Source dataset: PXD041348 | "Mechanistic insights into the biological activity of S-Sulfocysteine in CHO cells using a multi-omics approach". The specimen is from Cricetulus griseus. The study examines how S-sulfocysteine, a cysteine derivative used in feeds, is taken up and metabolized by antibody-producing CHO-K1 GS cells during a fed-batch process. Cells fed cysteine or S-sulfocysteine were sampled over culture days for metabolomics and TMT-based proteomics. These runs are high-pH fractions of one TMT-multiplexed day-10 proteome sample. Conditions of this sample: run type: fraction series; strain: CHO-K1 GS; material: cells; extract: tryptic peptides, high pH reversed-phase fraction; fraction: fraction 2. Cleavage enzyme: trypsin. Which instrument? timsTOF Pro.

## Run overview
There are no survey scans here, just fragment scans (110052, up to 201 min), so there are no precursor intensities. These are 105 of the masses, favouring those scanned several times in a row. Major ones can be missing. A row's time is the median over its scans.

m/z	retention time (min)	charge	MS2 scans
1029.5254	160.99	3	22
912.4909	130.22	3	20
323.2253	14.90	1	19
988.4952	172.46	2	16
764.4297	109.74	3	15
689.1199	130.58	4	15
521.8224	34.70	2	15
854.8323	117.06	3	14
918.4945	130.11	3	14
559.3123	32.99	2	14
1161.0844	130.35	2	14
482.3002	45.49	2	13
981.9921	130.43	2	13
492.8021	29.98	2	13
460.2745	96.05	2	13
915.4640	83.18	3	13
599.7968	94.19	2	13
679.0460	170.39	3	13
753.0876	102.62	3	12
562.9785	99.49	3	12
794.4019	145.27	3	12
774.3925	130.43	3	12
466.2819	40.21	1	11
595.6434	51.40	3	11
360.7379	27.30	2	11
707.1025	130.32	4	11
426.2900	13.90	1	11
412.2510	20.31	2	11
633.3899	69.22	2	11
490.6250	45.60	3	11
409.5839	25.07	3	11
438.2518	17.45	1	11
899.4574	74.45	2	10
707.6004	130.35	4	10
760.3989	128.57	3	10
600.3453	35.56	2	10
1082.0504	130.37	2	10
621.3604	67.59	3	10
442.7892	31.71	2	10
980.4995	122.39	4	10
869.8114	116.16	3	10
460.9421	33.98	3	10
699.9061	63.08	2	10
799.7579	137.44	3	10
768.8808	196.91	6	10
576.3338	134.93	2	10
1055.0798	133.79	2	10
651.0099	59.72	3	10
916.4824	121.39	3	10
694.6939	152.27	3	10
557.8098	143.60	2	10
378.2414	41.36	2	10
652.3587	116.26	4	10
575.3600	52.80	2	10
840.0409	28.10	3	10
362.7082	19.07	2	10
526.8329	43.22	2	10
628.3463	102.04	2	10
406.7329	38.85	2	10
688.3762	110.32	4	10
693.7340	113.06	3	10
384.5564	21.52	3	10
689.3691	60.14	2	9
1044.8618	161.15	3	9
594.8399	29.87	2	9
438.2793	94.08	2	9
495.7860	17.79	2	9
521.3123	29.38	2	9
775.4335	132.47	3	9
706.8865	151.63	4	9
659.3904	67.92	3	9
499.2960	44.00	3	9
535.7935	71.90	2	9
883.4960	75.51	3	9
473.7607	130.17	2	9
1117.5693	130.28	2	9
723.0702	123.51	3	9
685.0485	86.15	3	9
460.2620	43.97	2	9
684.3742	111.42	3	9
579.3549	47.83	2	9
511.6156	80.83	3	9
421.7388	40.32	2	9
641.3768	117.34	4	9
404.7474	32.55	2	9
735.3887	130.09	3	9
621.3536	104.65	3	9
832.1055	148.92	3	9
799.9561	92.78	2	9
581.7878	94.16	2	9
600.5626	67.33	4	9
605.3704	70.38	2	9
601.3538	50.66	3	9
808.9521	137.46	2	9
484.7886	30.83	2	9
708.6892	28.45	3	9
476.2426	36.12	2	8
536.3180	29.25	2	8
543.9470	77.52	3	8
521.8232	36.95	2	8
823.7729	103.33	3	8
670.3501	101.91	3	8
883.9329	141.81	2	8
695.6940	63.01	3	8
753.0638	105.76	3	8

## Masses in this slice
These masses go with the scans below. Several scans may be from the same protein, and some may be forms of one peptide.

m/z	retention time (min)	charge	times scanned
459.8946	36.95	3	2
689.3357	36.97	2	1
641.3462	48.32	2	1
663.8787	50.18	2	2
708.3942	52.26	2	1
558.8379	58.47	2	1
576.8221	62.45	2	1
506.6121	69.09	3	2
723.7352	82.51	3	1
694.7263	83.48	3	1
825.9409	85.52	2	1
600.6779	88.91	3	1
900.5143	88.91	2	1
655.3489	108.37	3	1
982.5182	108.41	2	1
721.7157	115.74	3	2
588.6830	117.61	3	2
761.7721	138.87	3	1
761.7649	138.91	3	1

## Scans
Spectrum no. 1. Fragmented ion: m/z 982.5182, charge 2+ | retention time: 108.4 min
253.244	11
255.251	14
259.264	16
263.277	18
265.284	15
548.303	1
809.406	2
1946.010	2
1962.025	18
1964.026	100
Peak labels:
548.303 → b2 +[+304.2071]-QD
809.406 → b4 +FN
1964.026 → precursor
Best candidate: [+304.2071]-QDFNPSEYDLK[+304.2071]
How sure: 0.60
Source protein: Tether containing UBX domain for GLUT4 (Aspscr1, A0A8C2MT82), if the peptide is right

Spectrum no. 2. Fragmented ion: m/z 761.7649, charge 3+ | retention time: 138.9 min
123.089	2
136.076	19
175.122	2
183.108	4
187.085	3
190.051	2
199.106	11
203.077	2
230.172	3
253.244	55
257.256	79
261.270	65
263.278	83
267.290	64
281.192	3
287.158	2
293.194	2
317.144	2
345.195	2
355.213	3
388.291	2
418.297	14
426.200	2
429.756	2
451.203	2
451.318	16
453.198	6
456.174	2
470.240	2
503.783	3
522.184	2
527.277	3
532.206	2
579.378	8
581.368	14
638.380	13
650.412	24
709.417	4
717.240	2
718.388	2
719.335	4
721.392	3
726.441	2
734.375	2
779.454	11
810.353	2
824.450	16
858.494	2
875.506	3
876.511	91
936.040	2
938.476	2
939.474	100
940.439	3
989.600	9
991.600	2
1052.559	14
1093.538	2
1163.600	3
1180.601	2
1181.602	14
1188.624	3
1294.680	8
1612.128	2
Peak labels:
451.318 → y1 +K[+304.2071]
579.378 → y2 +Q
650.412 → y3 +A
779.454 → y4 +E
876.511 → y5 +P
989.600 → y6 +L
418.297 → b1 +[+304.2071]-I
581.368 → b2 +Y
638.380 → b3 +G
709.417 → b4 +A
824.450 → b5 +D
939.474 → b6 +D
1052.559 → b7 +I
1181.602 → b8 +E
1294.680 → b9 +L
858.494 → y5-H2O
429.756 → y5-H2O++
1163.600 → b8-H2O
426.200 → internal PEAQ
136.076 → imm Y
Best candidate: [+304.2071]-IYGADDIELLPEAQK[+304.2071]
How sure: 0.99
Source protein: C-1-tetrahydrofolate synthase, cytoplasmic (H671_5g14786, A0A061HZ51)

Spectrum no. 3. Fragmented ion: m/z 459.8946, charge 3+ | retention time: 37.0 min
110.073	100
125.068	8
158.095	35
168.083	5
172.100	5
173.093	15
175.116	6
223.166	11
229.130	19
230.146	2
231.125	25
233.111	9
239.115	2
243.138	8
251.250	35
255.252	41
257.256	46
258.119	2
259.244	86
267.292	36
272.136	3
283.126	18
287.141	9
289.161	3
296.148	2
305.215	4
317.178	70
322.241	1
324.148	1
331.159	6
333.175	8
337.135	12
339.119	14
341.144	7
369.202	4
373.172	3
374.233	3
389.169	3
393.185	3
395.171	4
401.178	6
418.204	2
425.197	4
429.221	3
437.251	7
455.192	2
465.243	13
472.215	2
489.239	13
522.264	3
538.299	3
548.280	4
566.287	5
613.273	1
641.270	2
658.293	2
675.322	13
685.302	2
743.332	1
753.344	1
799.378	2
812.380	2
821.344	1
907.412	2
Peak labels:
175.116 → y1 +R
289.161 → y3 +GG
418.204 → y4 +E
489.239 → y5 +A
675.322 → y6 +W
812.380 → y7 +H
465.243 → b1 +[+304.2071]-C[+57.0215]
566.287 → b2 +T
158.095 → y1-NH3
272.136 → y3-NH3
401.178 → y4-NH3
472.215 → y5-NH3
658.293 → y6-NH3
548.280 → b2-H2O
437.251 → a1
538.299 → a2
110.073 → imm H
305.215 → intact tag
Best candidate: [+304.2071]-C[+57.0215]THWAEGGR
How sure: 0.99
Source protein: C-1-tetrahydrofolate synthase, cytoplasmic (H671_5g14786, A0A061HZ51)

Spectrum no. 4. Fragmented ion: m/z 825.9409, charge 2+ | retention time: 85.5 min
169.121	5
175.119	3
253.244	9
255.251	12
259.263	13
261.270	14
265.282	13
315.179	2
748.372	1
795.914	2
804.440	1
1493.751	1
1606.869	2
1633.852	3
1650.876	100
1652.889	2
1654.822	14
Peak labels:
175.119 → y1 +R
804.440 → y7
748.372 → b4
1650.876 → precursor
Best candidate: [+304.2071]-ENEAVAPVFTNR
How sure: 0.90
Source protein: Large ribosomal subunit protein uL18m (Mrpl18, A0A8C2LUA0)

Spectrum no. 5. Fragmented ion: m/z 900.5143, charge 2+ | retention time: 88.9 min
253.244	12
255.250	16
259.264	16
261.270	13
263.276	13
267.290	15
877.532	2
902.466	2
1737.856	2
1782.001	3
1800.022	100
Peak labels:
877.532 → y5
1800.022 → precursor
Best candidate: [+304.2071]-SLETTSPEISK[+304.2071]
How sure: 0.60
Source protein: Protein SON isoform X2 (Son, A0A9J7JPR0), if the peptide is right

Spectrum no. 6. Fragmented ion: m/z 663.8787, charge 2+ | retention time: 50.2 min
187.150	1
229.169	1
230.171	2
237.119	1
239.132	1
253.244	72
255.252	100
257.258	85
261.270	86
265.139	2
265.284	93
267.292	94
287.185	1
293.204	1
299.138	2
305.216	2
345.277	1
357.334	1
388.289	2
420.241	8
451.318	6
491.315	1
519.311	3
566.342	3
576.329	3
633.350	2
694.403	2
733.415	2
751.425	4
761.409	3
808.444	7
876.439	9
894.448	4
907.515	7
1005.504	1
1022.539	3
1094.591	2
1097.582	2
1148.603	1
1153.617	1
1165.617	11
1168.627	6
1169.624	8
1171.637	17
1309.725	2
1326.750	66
Peak labels: none made
Best candidate: no peptide assigned

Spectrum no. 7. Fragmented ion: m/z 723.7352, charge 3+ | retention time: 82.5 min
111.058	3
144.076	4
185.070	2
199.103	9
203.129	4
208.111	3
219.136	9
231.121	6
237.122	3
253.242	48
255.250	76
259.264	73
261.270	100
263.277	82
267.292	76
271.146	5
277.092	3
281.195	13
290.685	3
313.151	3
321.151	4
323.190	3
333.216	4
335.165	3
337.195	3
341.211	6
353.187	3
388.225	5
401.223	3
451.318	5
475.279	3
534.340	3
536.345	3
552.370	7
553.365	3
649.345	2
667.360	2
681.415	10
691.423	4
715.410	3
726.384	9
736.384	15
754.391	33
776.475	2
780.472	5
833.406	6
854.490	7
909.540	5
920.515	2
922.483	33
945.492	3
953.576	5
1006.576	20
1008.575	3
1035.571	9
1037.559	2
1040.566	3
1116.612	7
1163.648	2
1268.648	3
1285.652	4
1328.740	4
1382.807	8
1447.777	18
Peak labels:
451.318 → y1 +K[+304.2071]
552.370 → y2 +T
681.415 → y3 +E
341.211 → y3++
780.472 → y4 +V
1006.576 → y6 +PE
667.360 → b4
754.391 → b5 +S
922.483 → b7 +PA
1035.571 → b8 +I
1116.612 → y7-H2O
475.279 → b2-H2O
649.345 → b4-H2O
736.384 → b5-H2O
Best candidate: [+304.2071]-STSSSPAIQPEVETK[+304.2071]
How sure: 0.99
Source protein: Large ribosomal subunit protein uL18m (Mrpl18, A0A8C2LUA0)

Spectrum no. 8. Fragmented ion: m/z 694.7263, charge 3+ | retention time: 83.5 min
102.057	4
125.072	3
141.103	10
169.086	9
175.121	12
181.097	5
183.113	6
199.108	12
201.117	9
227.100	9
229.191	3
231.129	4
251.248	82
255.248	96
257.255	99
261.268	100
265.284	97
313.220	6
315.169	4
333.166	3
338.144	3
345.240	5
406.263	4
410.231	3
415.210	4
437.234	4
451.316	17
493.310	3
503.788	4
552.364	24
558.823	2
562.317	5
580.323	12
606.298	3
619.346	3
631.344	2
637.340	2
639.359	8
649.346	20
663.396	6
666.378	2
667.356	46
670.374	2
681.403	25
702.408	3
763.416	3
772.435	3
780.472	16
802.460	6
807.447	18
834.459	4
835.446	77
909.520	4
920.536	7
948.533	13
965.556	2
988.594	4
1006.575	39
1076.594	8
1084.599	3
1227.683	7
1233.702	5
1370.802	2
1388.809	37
Relative to scan 7, the neutral mass is about 87.03 Da lighter. Shared peaks include scan 7's y1, y2, y3, y4 and y6. Moved by the same mass: that scan's b4 to 580.323 (b3 here), b5 to 667.356 (b4 here), b7 to 835.446 (b6 here), b8 to 948.533 (b7 here).
Peak labels:
451.316 → y1 +K[+304.2071]
552.364 → y2 +T
681.403 → y3 +E
780.472 → y4 +V
909.520 → y5 +E
1006.575 → y6 +P
503.788 → y6++
406.263 → b1 +[+304.2071]-T
580.323 → b3 +SS
667.356 → b4 +S
835.446 → b6 +PA
948.533 → b7 +I
1076.594 → b8 +Q
663.396 → y3-H2O
558.823 → y7-H2O++
562.317 → b3-H2O
649.346 → b4-H2O
639.359 → a4
807.447 → a6
920.536 → a7
Best candidate: [+304.2071]-TSSSPAIQPEVETK[+304.2071]
How sure: 0.99
Source protein: Large ribosomal subunit protein uL18m (Mrpl18, A0A8C2LUA0)

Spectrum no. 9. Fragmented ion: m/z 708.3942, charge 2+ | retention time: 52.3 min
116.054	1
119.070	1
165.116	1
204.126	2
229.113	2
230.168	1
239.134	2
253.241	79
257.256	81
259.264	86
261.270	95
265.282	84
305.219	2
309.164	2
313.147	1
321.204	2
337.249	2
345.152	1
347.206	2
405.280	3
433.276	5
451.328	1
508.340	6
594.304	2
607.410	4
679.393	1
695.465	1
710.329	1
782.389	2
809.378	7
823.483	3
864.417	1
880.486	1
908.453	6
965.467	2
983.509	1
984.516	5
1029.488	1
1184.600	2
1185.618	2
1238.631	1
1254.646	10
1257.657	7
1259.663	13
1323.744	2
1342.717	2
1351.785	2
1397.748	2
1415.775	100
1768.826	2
Peak labels:
508.340 → y2 +GK[+304.2071]
607.410 → y3 +V
823.483 → y5 +DT
983.509 → y6 +C[+57.0215]
433.276 → b1 +[+304.2071]-Q
809.378 → b4 +C[+57.0215]DT
908.453 → b5 +V
965.467 → b6 +G
405.280 → a1
1415.775 → precursor
Best candidate: [+304.2071]-QC[+57.0215]DTVGK[+304.2071]
How sure: 0.90
Source protein: Tether containing UBX domain for GLUT4 (Aspscr1, A0A8C2MT82)

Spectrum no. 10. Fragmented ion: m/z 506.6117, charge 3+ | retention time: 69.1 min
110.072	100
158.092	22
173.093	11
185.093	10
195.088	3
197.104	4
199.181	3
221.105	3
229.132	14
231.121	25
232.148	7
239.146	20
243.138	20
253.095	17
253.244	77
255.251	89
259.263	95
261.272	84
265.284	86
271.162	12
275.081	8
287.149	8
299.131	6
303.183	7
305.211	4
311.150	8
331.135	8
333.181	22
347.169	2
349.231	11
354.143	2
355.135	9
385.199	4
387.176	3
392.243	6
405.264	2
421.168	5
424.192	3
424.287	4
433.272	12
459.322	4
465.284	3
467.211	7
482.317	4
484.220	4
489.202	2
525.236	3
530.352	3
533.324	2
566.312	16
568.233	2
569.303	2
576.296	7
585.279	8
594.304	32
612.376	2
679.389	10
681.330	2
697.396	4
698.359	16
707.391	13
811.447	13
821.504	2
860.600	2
Peak labels:
347.169 → y3 +DGR
484.220 → y4 +H
585.279 → y5 +T
698.359 → y6 +L
811.447 → y7 +L
392.243 → b1 +[+304.2071]-S
594.304 → b3 +DS
707.391 → b4 +I
158.092 → y1-NH3
681.330 → y6-NH3
576.296 → b3-H2O
566.312 → a3
354.143 → internal THD
465.284 → internal LLTH
110.072 → imm H
Best candidate: [+304.2071]-SDSILLTHDGR
How sure: 0.99
Source protein: non-specific serine/threonine protein kinase (Pak4, A0A8C2QJA4)

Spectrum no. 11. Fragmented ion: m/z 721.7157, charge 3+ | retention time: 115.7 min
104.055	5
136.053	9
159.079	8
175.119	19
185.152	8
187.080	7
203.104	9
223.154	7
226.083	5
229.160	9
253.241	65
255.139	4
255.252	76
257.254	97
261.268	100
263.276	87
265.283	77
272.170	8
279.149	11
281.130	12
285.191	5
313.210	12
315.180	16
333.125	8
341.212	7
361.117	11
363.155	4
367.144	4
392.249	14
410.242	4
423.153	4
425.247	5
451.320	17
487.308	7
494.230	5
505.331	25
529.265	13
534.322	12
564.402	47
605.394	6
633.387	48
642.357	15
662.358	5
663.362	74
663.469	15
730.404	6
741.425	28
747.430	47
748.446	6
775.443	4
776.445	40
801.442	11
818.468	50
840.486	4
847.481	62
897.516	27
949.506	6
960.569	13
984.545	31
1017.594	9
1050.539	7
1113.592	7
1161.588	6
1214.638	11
Peak labels:
175.119 → y1 +R
272.170 → y2 +P
529.265 → y4 +QE
642.357 → y5 +L
741.425 → y6 +V
840.486 → y7 +V
897.516 → y8 +G
984.545 → y9 +S
1113.592 → y10 +E
1214.638 → y11 +T
392.249 → b1 +[+304.2071]-S
505.331 → b2 +L
633.387 → b3 +Q
747.430 → b4 +N
818.468 → b5 +A
949.506 → b6 +M
730.404 → b4-NH3
801.442 → b5-NH3
1161.588 → b8-H2O
605.394 → a3
104.055 → imm M
Best candidate: [+304.2071]-SLQNAMTESGVVLQEPR
How sure: 0.99
Source protein: Large ribosomal subunit protein uL18m (Mrpl18, A0A8C2LUA0)

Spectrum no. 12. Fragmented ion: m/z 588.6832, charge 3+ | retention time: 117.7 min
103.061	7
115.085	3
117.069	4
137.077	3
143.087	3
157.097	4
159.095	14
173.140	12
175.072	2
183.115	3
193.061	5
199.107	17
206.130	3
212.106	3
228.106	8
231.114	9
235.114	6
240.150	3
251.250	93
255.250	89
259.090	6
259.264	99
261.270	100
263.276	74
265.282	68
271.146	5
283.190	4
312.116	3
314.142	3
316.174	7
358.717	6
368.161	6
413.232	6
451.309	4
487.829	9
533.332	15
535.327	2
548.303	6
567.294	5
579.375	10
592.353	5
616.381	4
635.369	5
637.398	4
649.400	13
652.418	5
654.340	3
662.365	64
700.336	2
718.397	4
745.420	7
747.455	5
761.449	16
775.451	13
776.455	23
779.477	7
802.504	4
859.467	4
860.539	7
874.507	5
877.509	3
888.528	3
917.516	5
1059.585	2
Peak labels:
579.375 → y2 +QK[+304.2071]
533.332 → b2 +[+304.2071]-DI
662.365 → b3 +E
775.451 → b4 +L
888.528 → b5 +L
761.449 → y4-H2O
747.455 → a4
860.539 → a5
Best candidate: [+304.2071]-DIELLPEAQK[+304.2071]
How sure: 0.35
Source protein: C-1-tetrahydrofolate synthase, cytoplasmic (H671_5g14786, A0A061HZ51), if the peptide is right

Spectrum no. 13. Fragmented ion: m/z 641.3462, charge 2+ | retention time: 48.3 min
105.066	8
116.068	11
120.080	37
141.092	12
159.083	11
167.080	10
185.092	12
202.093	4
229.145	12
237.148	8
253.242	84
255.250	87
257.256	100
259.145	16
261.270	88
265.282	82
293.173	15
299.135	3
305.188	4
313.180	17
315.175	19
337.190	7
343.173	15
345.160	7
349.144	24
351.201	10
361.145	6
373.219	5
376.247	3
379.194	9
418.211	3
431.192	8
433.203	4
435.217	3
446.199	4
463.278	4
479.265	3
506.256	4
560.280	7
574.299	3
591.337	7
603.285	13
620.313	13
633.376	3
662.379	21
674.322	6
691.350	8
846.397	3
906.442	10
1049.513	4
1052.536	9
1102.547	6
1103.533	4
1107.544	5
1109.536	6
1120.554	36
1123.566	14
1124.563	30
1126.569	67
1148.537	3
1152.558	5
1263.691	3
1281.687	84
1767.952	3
Peak labels:
620.313 → y5
691.350 → y6 +A
906.442 → y8 +SQ
376.247 → b1 +[+304.2071]-A
463.278 → b2 +S
591.337 → b3 +Q
662.379 → b4 +A
603.285 → y5-NH3
674.322 → y6-NH3
1281.687 → precursor
120.080 → imm F
Best candidate: [+304.2071]-ASQAPSNFR
How sure: 0.90
Source protein: C-1-tetrahydrofolate synthase, cytoplasmic (H671_5g14786, A0A061HZ51)

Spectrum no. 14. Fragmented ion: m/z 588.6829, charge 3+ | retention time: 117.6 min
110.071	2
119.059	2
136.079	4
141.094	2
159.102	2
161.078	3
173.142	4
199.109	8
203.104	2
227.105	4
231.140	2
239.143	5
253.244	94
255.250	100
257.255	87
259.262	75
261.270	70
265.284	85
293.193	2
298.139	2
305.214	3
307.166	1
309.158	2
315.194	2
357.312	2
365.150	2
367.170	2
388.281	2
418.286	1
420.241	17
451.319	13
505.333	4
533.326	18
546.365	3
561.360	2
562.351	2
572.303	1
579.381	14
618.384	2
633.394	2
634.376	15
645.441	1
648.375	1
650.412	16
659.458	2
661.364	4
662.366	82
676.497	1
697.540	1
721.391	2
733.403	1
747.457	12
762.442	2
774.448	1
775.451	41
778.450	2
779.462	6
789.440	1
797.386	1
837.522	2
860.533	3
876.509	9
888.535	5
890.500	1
Relative to scan 2, this peptide measures about 519.25 Da lighter. Shared peaks include scan 2's y1, y2, y3, y4 and y5. Moved by the same mass: that scan's b7 to 533.326 (b2 here), b8 to 662.366 (b3 here), b9 to 775.451 (b4 here).
Peak labels:
451.319 → y1 +K[+304.2071]
579.381 → y2 +Q
650.412 → y3 +A
779.462 → y4 +E
876.509 → y5 +P
420.241 → b1 +[+304.2071]-D
533.326 → b2 +I
662.366 → b3 +E
775.451 → b4 +L
888.535 → b5 +L
562.351 → y2-NH3
633.394 → y3-NH3
505.333 → a2
634.376 → a3
747.457 → a4
298.139 → internal PEA
305.214 → intact tag
Best candidate: [+304.2071]-DIELLPEAQK[+304.2071]
How sure: 0.99
Source protein: C-1-tetrahydrofolate synthase, cytoplasmic (H671_5g14786, A0A061HZ51)

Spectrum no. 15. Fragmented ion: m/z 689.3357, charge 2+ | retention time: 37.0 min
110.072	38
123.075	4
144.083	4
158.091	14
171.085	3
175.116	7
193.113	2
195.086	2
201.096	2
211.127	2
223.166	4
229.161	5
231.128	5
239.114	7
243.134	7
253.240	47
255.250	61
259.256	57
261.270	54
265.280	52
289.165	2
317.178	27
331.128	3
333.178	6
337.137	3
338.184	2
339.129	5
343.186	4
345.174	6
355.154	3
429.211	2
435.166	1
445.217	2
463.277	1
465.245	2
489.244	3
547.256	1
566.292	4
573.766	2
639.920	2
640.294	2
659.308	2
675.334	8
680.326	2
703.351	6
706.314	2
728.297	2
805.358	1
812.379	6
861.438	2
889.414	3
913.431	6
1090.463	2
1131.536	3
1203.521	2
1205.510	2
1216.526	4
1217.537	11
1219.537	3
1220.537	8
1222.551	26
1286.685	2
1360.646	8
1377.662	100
The same neutral mass as scan 3, in a different charge state and at about the same time. Recurring here: scan 3's b1, b2, y1, y3, y5, y6 and y7.
Peak labels:
175.116 → y1 +R
289.165 → y3 +GG
489.244 → y5 +AE
675.334 → y6 +W
812.379 → y7 +H
913.431 → y8 +T
465.245 → b1 +[+304.2071]-C[+57.0215]
566.292 → b2 +T
703.351 → b3 +H
889.414 → b4 +W
445.217 → b4++
573.766 → b7++ +AEG
158.091 → y1-NH3
201.096 → y4-NH3++
861.438 → a4
680.326 → precursor-H2O++
1377.662 → precursor
110.072 → imm H
Best candidate: [+304.2071]-C[+57.0215]THWAEGGR
How sure: 0.99
Source protein: C-1-tetrahydrofolate synthase, cytoplasmic (H671_5g14786, A0A061HZ51)

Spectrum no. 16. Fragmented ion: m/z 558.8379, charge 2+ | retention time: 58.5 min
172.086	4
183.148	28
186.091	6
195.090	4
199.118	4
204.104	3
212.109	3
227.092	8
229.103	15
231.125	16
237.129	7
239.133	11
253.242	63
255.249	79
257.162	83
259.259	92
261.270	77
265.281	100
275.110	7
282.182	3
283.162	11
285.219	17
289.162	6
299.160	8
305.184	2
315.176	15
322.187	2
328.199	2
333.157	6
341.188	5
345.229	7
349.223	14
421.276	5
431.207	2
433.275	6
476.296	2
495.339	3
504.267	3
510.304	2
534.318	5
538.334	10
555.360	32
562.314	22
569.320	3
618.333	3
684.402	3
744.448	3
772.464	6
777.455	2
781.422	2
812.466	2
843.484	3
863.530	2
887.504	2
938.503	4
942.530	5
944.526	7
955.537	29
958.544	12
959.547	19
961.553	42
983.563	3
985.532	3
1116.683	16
Peak labels:
345.229 → y3 +AVR
555.360 → y5 +PI
684.402 → y6 +E
433.275 → b1 +[+304.2071]-Q
562.314 → b2 +E
772.464 → b4 +PI
843.484 → b5 +A
257.162 → y2-NH3
328.199 → y3-NH3
538.334 → y5-NH3
534.318 → a2
Best candidate: [+304.2071]-QEPIAVR
How sure: 0.90
Source protein: Tether containing UBX domain for GLUT4 (Aspscr1, A0A8C2MT82)

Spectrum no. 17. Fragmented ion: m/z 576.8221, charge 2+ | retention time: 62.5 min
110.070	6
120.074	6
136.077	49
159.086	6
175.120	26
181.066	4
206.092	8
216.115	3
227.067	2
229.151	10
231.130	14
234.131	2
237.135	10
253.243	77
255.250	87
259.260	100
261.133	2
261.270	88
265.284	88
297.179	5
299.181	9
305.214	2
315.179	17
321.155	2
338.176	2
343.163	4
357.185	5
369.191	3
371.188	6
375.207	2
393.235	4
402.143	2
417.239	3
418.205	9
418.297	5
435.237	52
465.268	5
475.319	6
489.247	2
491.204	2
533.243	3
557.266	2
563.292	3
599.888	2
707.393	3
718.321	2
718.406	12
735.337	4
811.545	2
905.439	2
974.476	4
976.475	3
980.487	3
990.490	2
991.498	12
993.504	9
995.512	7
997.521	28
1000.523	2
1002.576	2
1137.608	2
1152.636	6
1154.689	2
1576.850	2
Peak labels:
175.120 → y1 +R
338.176 → y2 +Y
435.237 → y3 +P
735.337 → y6 +GQD
418.297 → b1 +[+304.2071]-L
475.319 → b2 +G
718.406 → b4 +QD
321.155 → y2-NH3
418.205 → y3-NH3
533.243 → y4-NH3
718.321 → y6-NH3
1152.636 → precursor
136.077 → imm Y
305.214 → intact tag
Best candidate: [+304.2071]-LGQDPYR
How sure: 0.70
Source protein: Protein SON isoform X2 (Son, A0A9J7JPR0), if the peptide is right

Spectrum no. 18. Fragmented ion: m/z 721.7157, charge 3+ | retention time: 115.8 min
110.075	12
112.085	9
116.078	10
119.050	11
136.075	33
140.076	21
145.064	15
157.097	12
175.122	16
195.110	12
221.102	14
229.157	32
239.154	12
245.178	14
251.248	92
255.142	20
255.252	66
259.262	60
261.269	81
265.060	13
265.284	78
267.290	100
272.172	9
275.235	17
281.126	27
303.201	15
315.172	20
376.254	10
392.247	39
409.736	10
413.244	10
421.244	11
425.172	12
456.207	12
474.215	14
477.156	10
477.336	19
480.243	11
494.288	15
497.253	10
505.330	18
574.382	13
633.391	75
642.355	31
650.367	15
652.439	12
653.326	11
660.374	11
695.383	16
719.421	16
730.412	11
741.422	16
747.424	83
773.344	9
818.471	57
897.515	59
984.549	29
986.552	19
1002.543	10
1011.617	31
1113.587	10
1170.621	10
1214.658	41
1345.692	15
Same precursor as scan 11 and at about the same time. The peaks in common include that scan's y1, y2, y5, y6, y8, y9, y10 and y11.
Peak labels:
175.122 → y1 +R
272.172 → y2 +P
642.355 → y5 +LQE
741.422 → y6 +V
897.515 → y8 +GV
984.549 → y9 +S
1113.587 → y10 +E
1214.658 → y11 +T
1345.692 → y12 +M
392.247 → b1 +[+304.2071]-S
505.330 → b2 +L
633.391 → b3 +Q
747.424 → b4 +N
818.471 → b5 +A
255.142 → y2-NH3
730.412 → b4-NH3
477.336 → a2
Best candidate: [+304.2071]-SLQNAMTESGVVLQEPR
How sure: 0.99
Source protein: Large ribosomal subunit protein uL18m (Mrpl18, A0A8C2LUA0)

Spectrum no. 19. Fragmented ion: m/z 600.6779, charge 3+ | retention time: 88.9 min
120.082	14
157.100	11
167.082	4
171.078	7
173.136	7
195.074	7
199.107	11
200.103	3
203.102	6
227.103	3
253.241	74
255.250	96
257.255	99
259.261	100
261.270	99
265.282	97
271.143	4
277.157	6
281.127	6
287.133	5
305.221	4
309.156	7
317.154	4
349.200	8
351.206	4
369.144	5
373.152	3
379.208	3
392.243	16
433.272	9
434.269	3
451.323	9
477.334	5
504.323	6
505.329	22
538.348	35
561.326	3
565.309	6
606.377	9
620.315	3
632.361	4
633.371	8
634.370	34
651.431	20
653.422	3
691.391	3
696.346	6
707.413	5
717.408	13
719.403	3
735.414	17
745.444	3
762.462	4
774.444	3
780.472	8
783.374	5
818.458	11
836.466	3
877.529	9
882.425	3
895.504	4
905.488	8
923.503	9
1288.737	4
Peak labels:
451.323 → y1 +K[+304.2071]
538.348 → y2 +S
651.431 → y3 +I
780.472 → y4 +E
877.529 → y5 +P
392.243 → b1 +[+304.2071]-S
505.329 → b2 +L
634.370 → b3 +E
735.414 → b4 +T
836.466 → b5 +T
923.503 → b6 +S
762.462 → y4-H2O
717.408 → b4-H2O
818.458 → b5-H2O
905.488 → b6-H2O
477.334 → a2
606.377 → a3
895.504 → a6
Best candidate: [+304.2071]-SLETTSPEISK[+304.2071]
How sure: 0.99
Source protein: Protein SON isoform X2 (Son, A0A9J7JPR0)

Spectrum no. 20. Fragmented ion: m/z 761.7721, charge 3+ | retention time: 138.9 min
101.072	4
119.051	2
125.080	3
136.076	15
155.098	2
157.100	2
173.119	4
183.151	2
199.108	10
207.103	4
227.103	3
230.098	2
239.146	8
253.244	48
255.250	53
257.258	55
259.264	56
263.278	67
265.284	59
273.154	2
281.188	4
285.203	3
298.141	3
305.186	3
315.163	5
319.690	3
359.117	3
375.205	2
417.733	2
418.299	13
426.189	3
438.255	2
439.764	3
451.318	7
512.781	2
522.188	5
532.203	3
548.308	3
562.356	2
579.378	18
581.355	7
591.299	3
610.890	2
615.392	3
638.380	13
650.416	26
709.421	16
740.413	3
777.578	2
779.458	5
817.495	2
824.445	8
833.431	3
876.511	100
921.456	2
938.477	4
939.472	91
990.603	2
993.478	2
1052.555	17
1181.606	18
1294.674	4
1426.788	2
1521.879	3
The same precursor as scan 2 and at about the same time. The peaks in common include scan 2's b7, b8, b9, y1, y2, y3, y4 and y5.
Peak labels:
451.318 → y1 +K[+304.2071]
579.378 → y2 +Q
650.416 → y3 +A
779.458 → y4 +E
876.511 → y5 +P
418.299 → b1 +[+304.2071]-I
581.355 → b2 +Y
638.380 → b3 +G
709.421 → b4 +A
824.445 → b5 +D
939.472 → b6 +D
1052.555 → b7 +I
1181.606 → b8 +E
1294.674 → b9 +L
562.356 → y2-NH3
921.456 → b6-H2O
199.108 → internal PE-CO
227.103 → internal PE
298.141 → internal PEA
359.117 → internal GADD
101.072 → imm Q
136.076 → imm Y
Best candidate: [+304.2071]-IYGADDIELLPEAQK[+304.2071]
How sure: 0.90
Source protein: C-1-tetrahydrofolate synthase, cytoplasmic (H671_5g14786, A0A061HZ51)

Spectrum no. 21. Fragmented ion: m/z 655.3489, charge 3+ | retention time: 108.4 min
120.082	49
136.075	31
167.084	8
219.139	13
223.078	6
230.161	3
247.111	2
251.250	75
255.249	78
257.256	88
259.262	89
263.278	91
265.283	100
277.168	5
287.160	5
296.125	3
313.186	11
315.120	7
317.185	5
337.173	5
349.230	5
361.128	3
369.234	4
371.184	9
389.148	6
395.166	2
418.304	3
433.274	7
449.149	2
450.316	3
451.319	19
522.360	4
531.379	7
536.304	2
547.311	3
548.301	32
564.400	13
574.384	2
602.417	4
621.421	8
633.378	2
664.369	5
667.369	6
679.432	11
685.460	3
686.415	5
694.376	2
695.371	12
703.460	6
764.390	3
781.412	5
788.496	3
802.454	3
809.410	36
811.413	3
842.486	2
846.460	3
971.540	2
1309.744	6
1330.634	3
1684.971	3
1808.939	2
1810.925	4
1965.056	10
Peak labels:
451.319 → y1 +K[+304.2071]
564.400 → y2 +L
679.432 → y3 +D
842.486 → y4 +Y
971.540 → y5 +E
433.274 → b1 +[+304.2071]-Q
548.301 → b2 +D
695.371 → b3 +F
809.410 → b4 +N
667.369 → a3
781.412 → a4
120.082 → imm F
136.075 → imm Y
Best candidate: [+304.2071]-QDFNPSEYDLK[+304.2071]
How sure: 0.99
Source protein: Tether containing UBX domain for GLUT4 (Aspscr1, A0A8C2MT82)

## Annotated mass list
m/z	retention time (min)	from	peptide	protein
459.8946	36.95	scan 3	[+304.2071]-C[+57.0215]THWAEGGR	C-1-tetrahydrofolate synthase, cytoplasmic (A0A061HZ51)
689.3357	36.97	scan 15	[+304.2071]-C[+57.0215]THWAEGGR	C-1-tetrahydrofolate synthase, cytoplasmic (A0A061HZ51)
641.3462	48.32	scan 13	[+304.2071]-ASQAPSNFR	C-1-tetrahydrofolate synthase, cytoplasmic (A0A061HZ51)
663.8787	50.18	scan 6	no label	-
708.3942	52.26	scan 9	[+304.2071]-QC[+57.0215]DTVGK[+304.2071]	Aspscr1
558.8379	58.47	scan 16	[+304.2071]-QEPIAVR	Aspscr1
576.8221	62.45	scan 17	[+304.2071]-LGQDPYR (uncertain)	Son, if the peptide is right
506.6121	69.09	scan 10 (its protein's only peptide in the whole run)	[+304.2071]-SDSILLTHDGR	Pak4 (rests on one peptide)
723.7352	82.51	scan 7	[+304.2071]-STSSSPAIQPEVETK[+304.2071]	Mrpl18
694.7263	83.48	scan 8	[+304.2071]-TSSSPAIQPEVETK[+304.2071]	Mrpl18
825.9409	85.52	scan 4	[+304.2071]-ENEAVAPVFTNR	Mrpl18
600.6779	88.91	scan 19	[+304.2071]-SLETTSPEISK[+304.2071]	Son
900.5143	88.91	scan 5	[+304.2071]-SLETTSPEISK[+304.2071] (uncertain)	Son, if the peptide is right
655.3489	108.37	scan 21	[+304.2071]-QDFNPSEYDLK[+304.2071]	Aspscr1
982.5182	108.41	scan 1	[+304.2071]-QDFNPSEYDLK[+304.2071] (uncertain)	Aspscr1, if the peptide is right
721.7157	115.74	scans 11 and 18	[+304.2071]-SLQNAMTESGVVLQEPR	Mrpl18
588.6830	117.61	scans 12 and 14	[+304.2071]-DIELLPEAQK[+304.2071]	C-1-tetrahydrofolate synthase, cytoplasmic (A0A061HZ51)
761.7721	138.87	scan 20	[+304.2071]-IYGADDIELLPEAQK[+304.2071]	C-1-tetrahydrofolate synthase, cytoplasmic (A0A061HZ51)
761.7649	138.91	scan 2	[+304.2071]-IYGADDIELLPEAQK[+304.2071]	C-1-tetrahydrofolate synthase, cytoplasmic (A0A061HZ51)

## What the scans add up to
- Scans 2, 3, 13, 14, 15 and 20: 4 peptides of C-1-tetrahydrofolate synthase, cytoplasmic (H671_5g14786, A0A061HZ51). These scans cover residues 797-805, 817-825 and 845-859 of its 947 residues. Scan 12 may belong here too.
- Scans 4, 7, 8, 11 and 18: 4 peptides of Large ribosomal subunit protein uL18m (Mrpl18, A0A8C2LUA0). These scans cover residues 25-51 and 160-176 of its 180 residues.
- Scans 9, 16 and 21: 3 peptides of Tether containing UBX domain for GLUT4 (Aspscr1, A0A8C2MT82). These scans cover residues 43-53 and 174-187 of its 550 residues. Scan 1 may belong here too.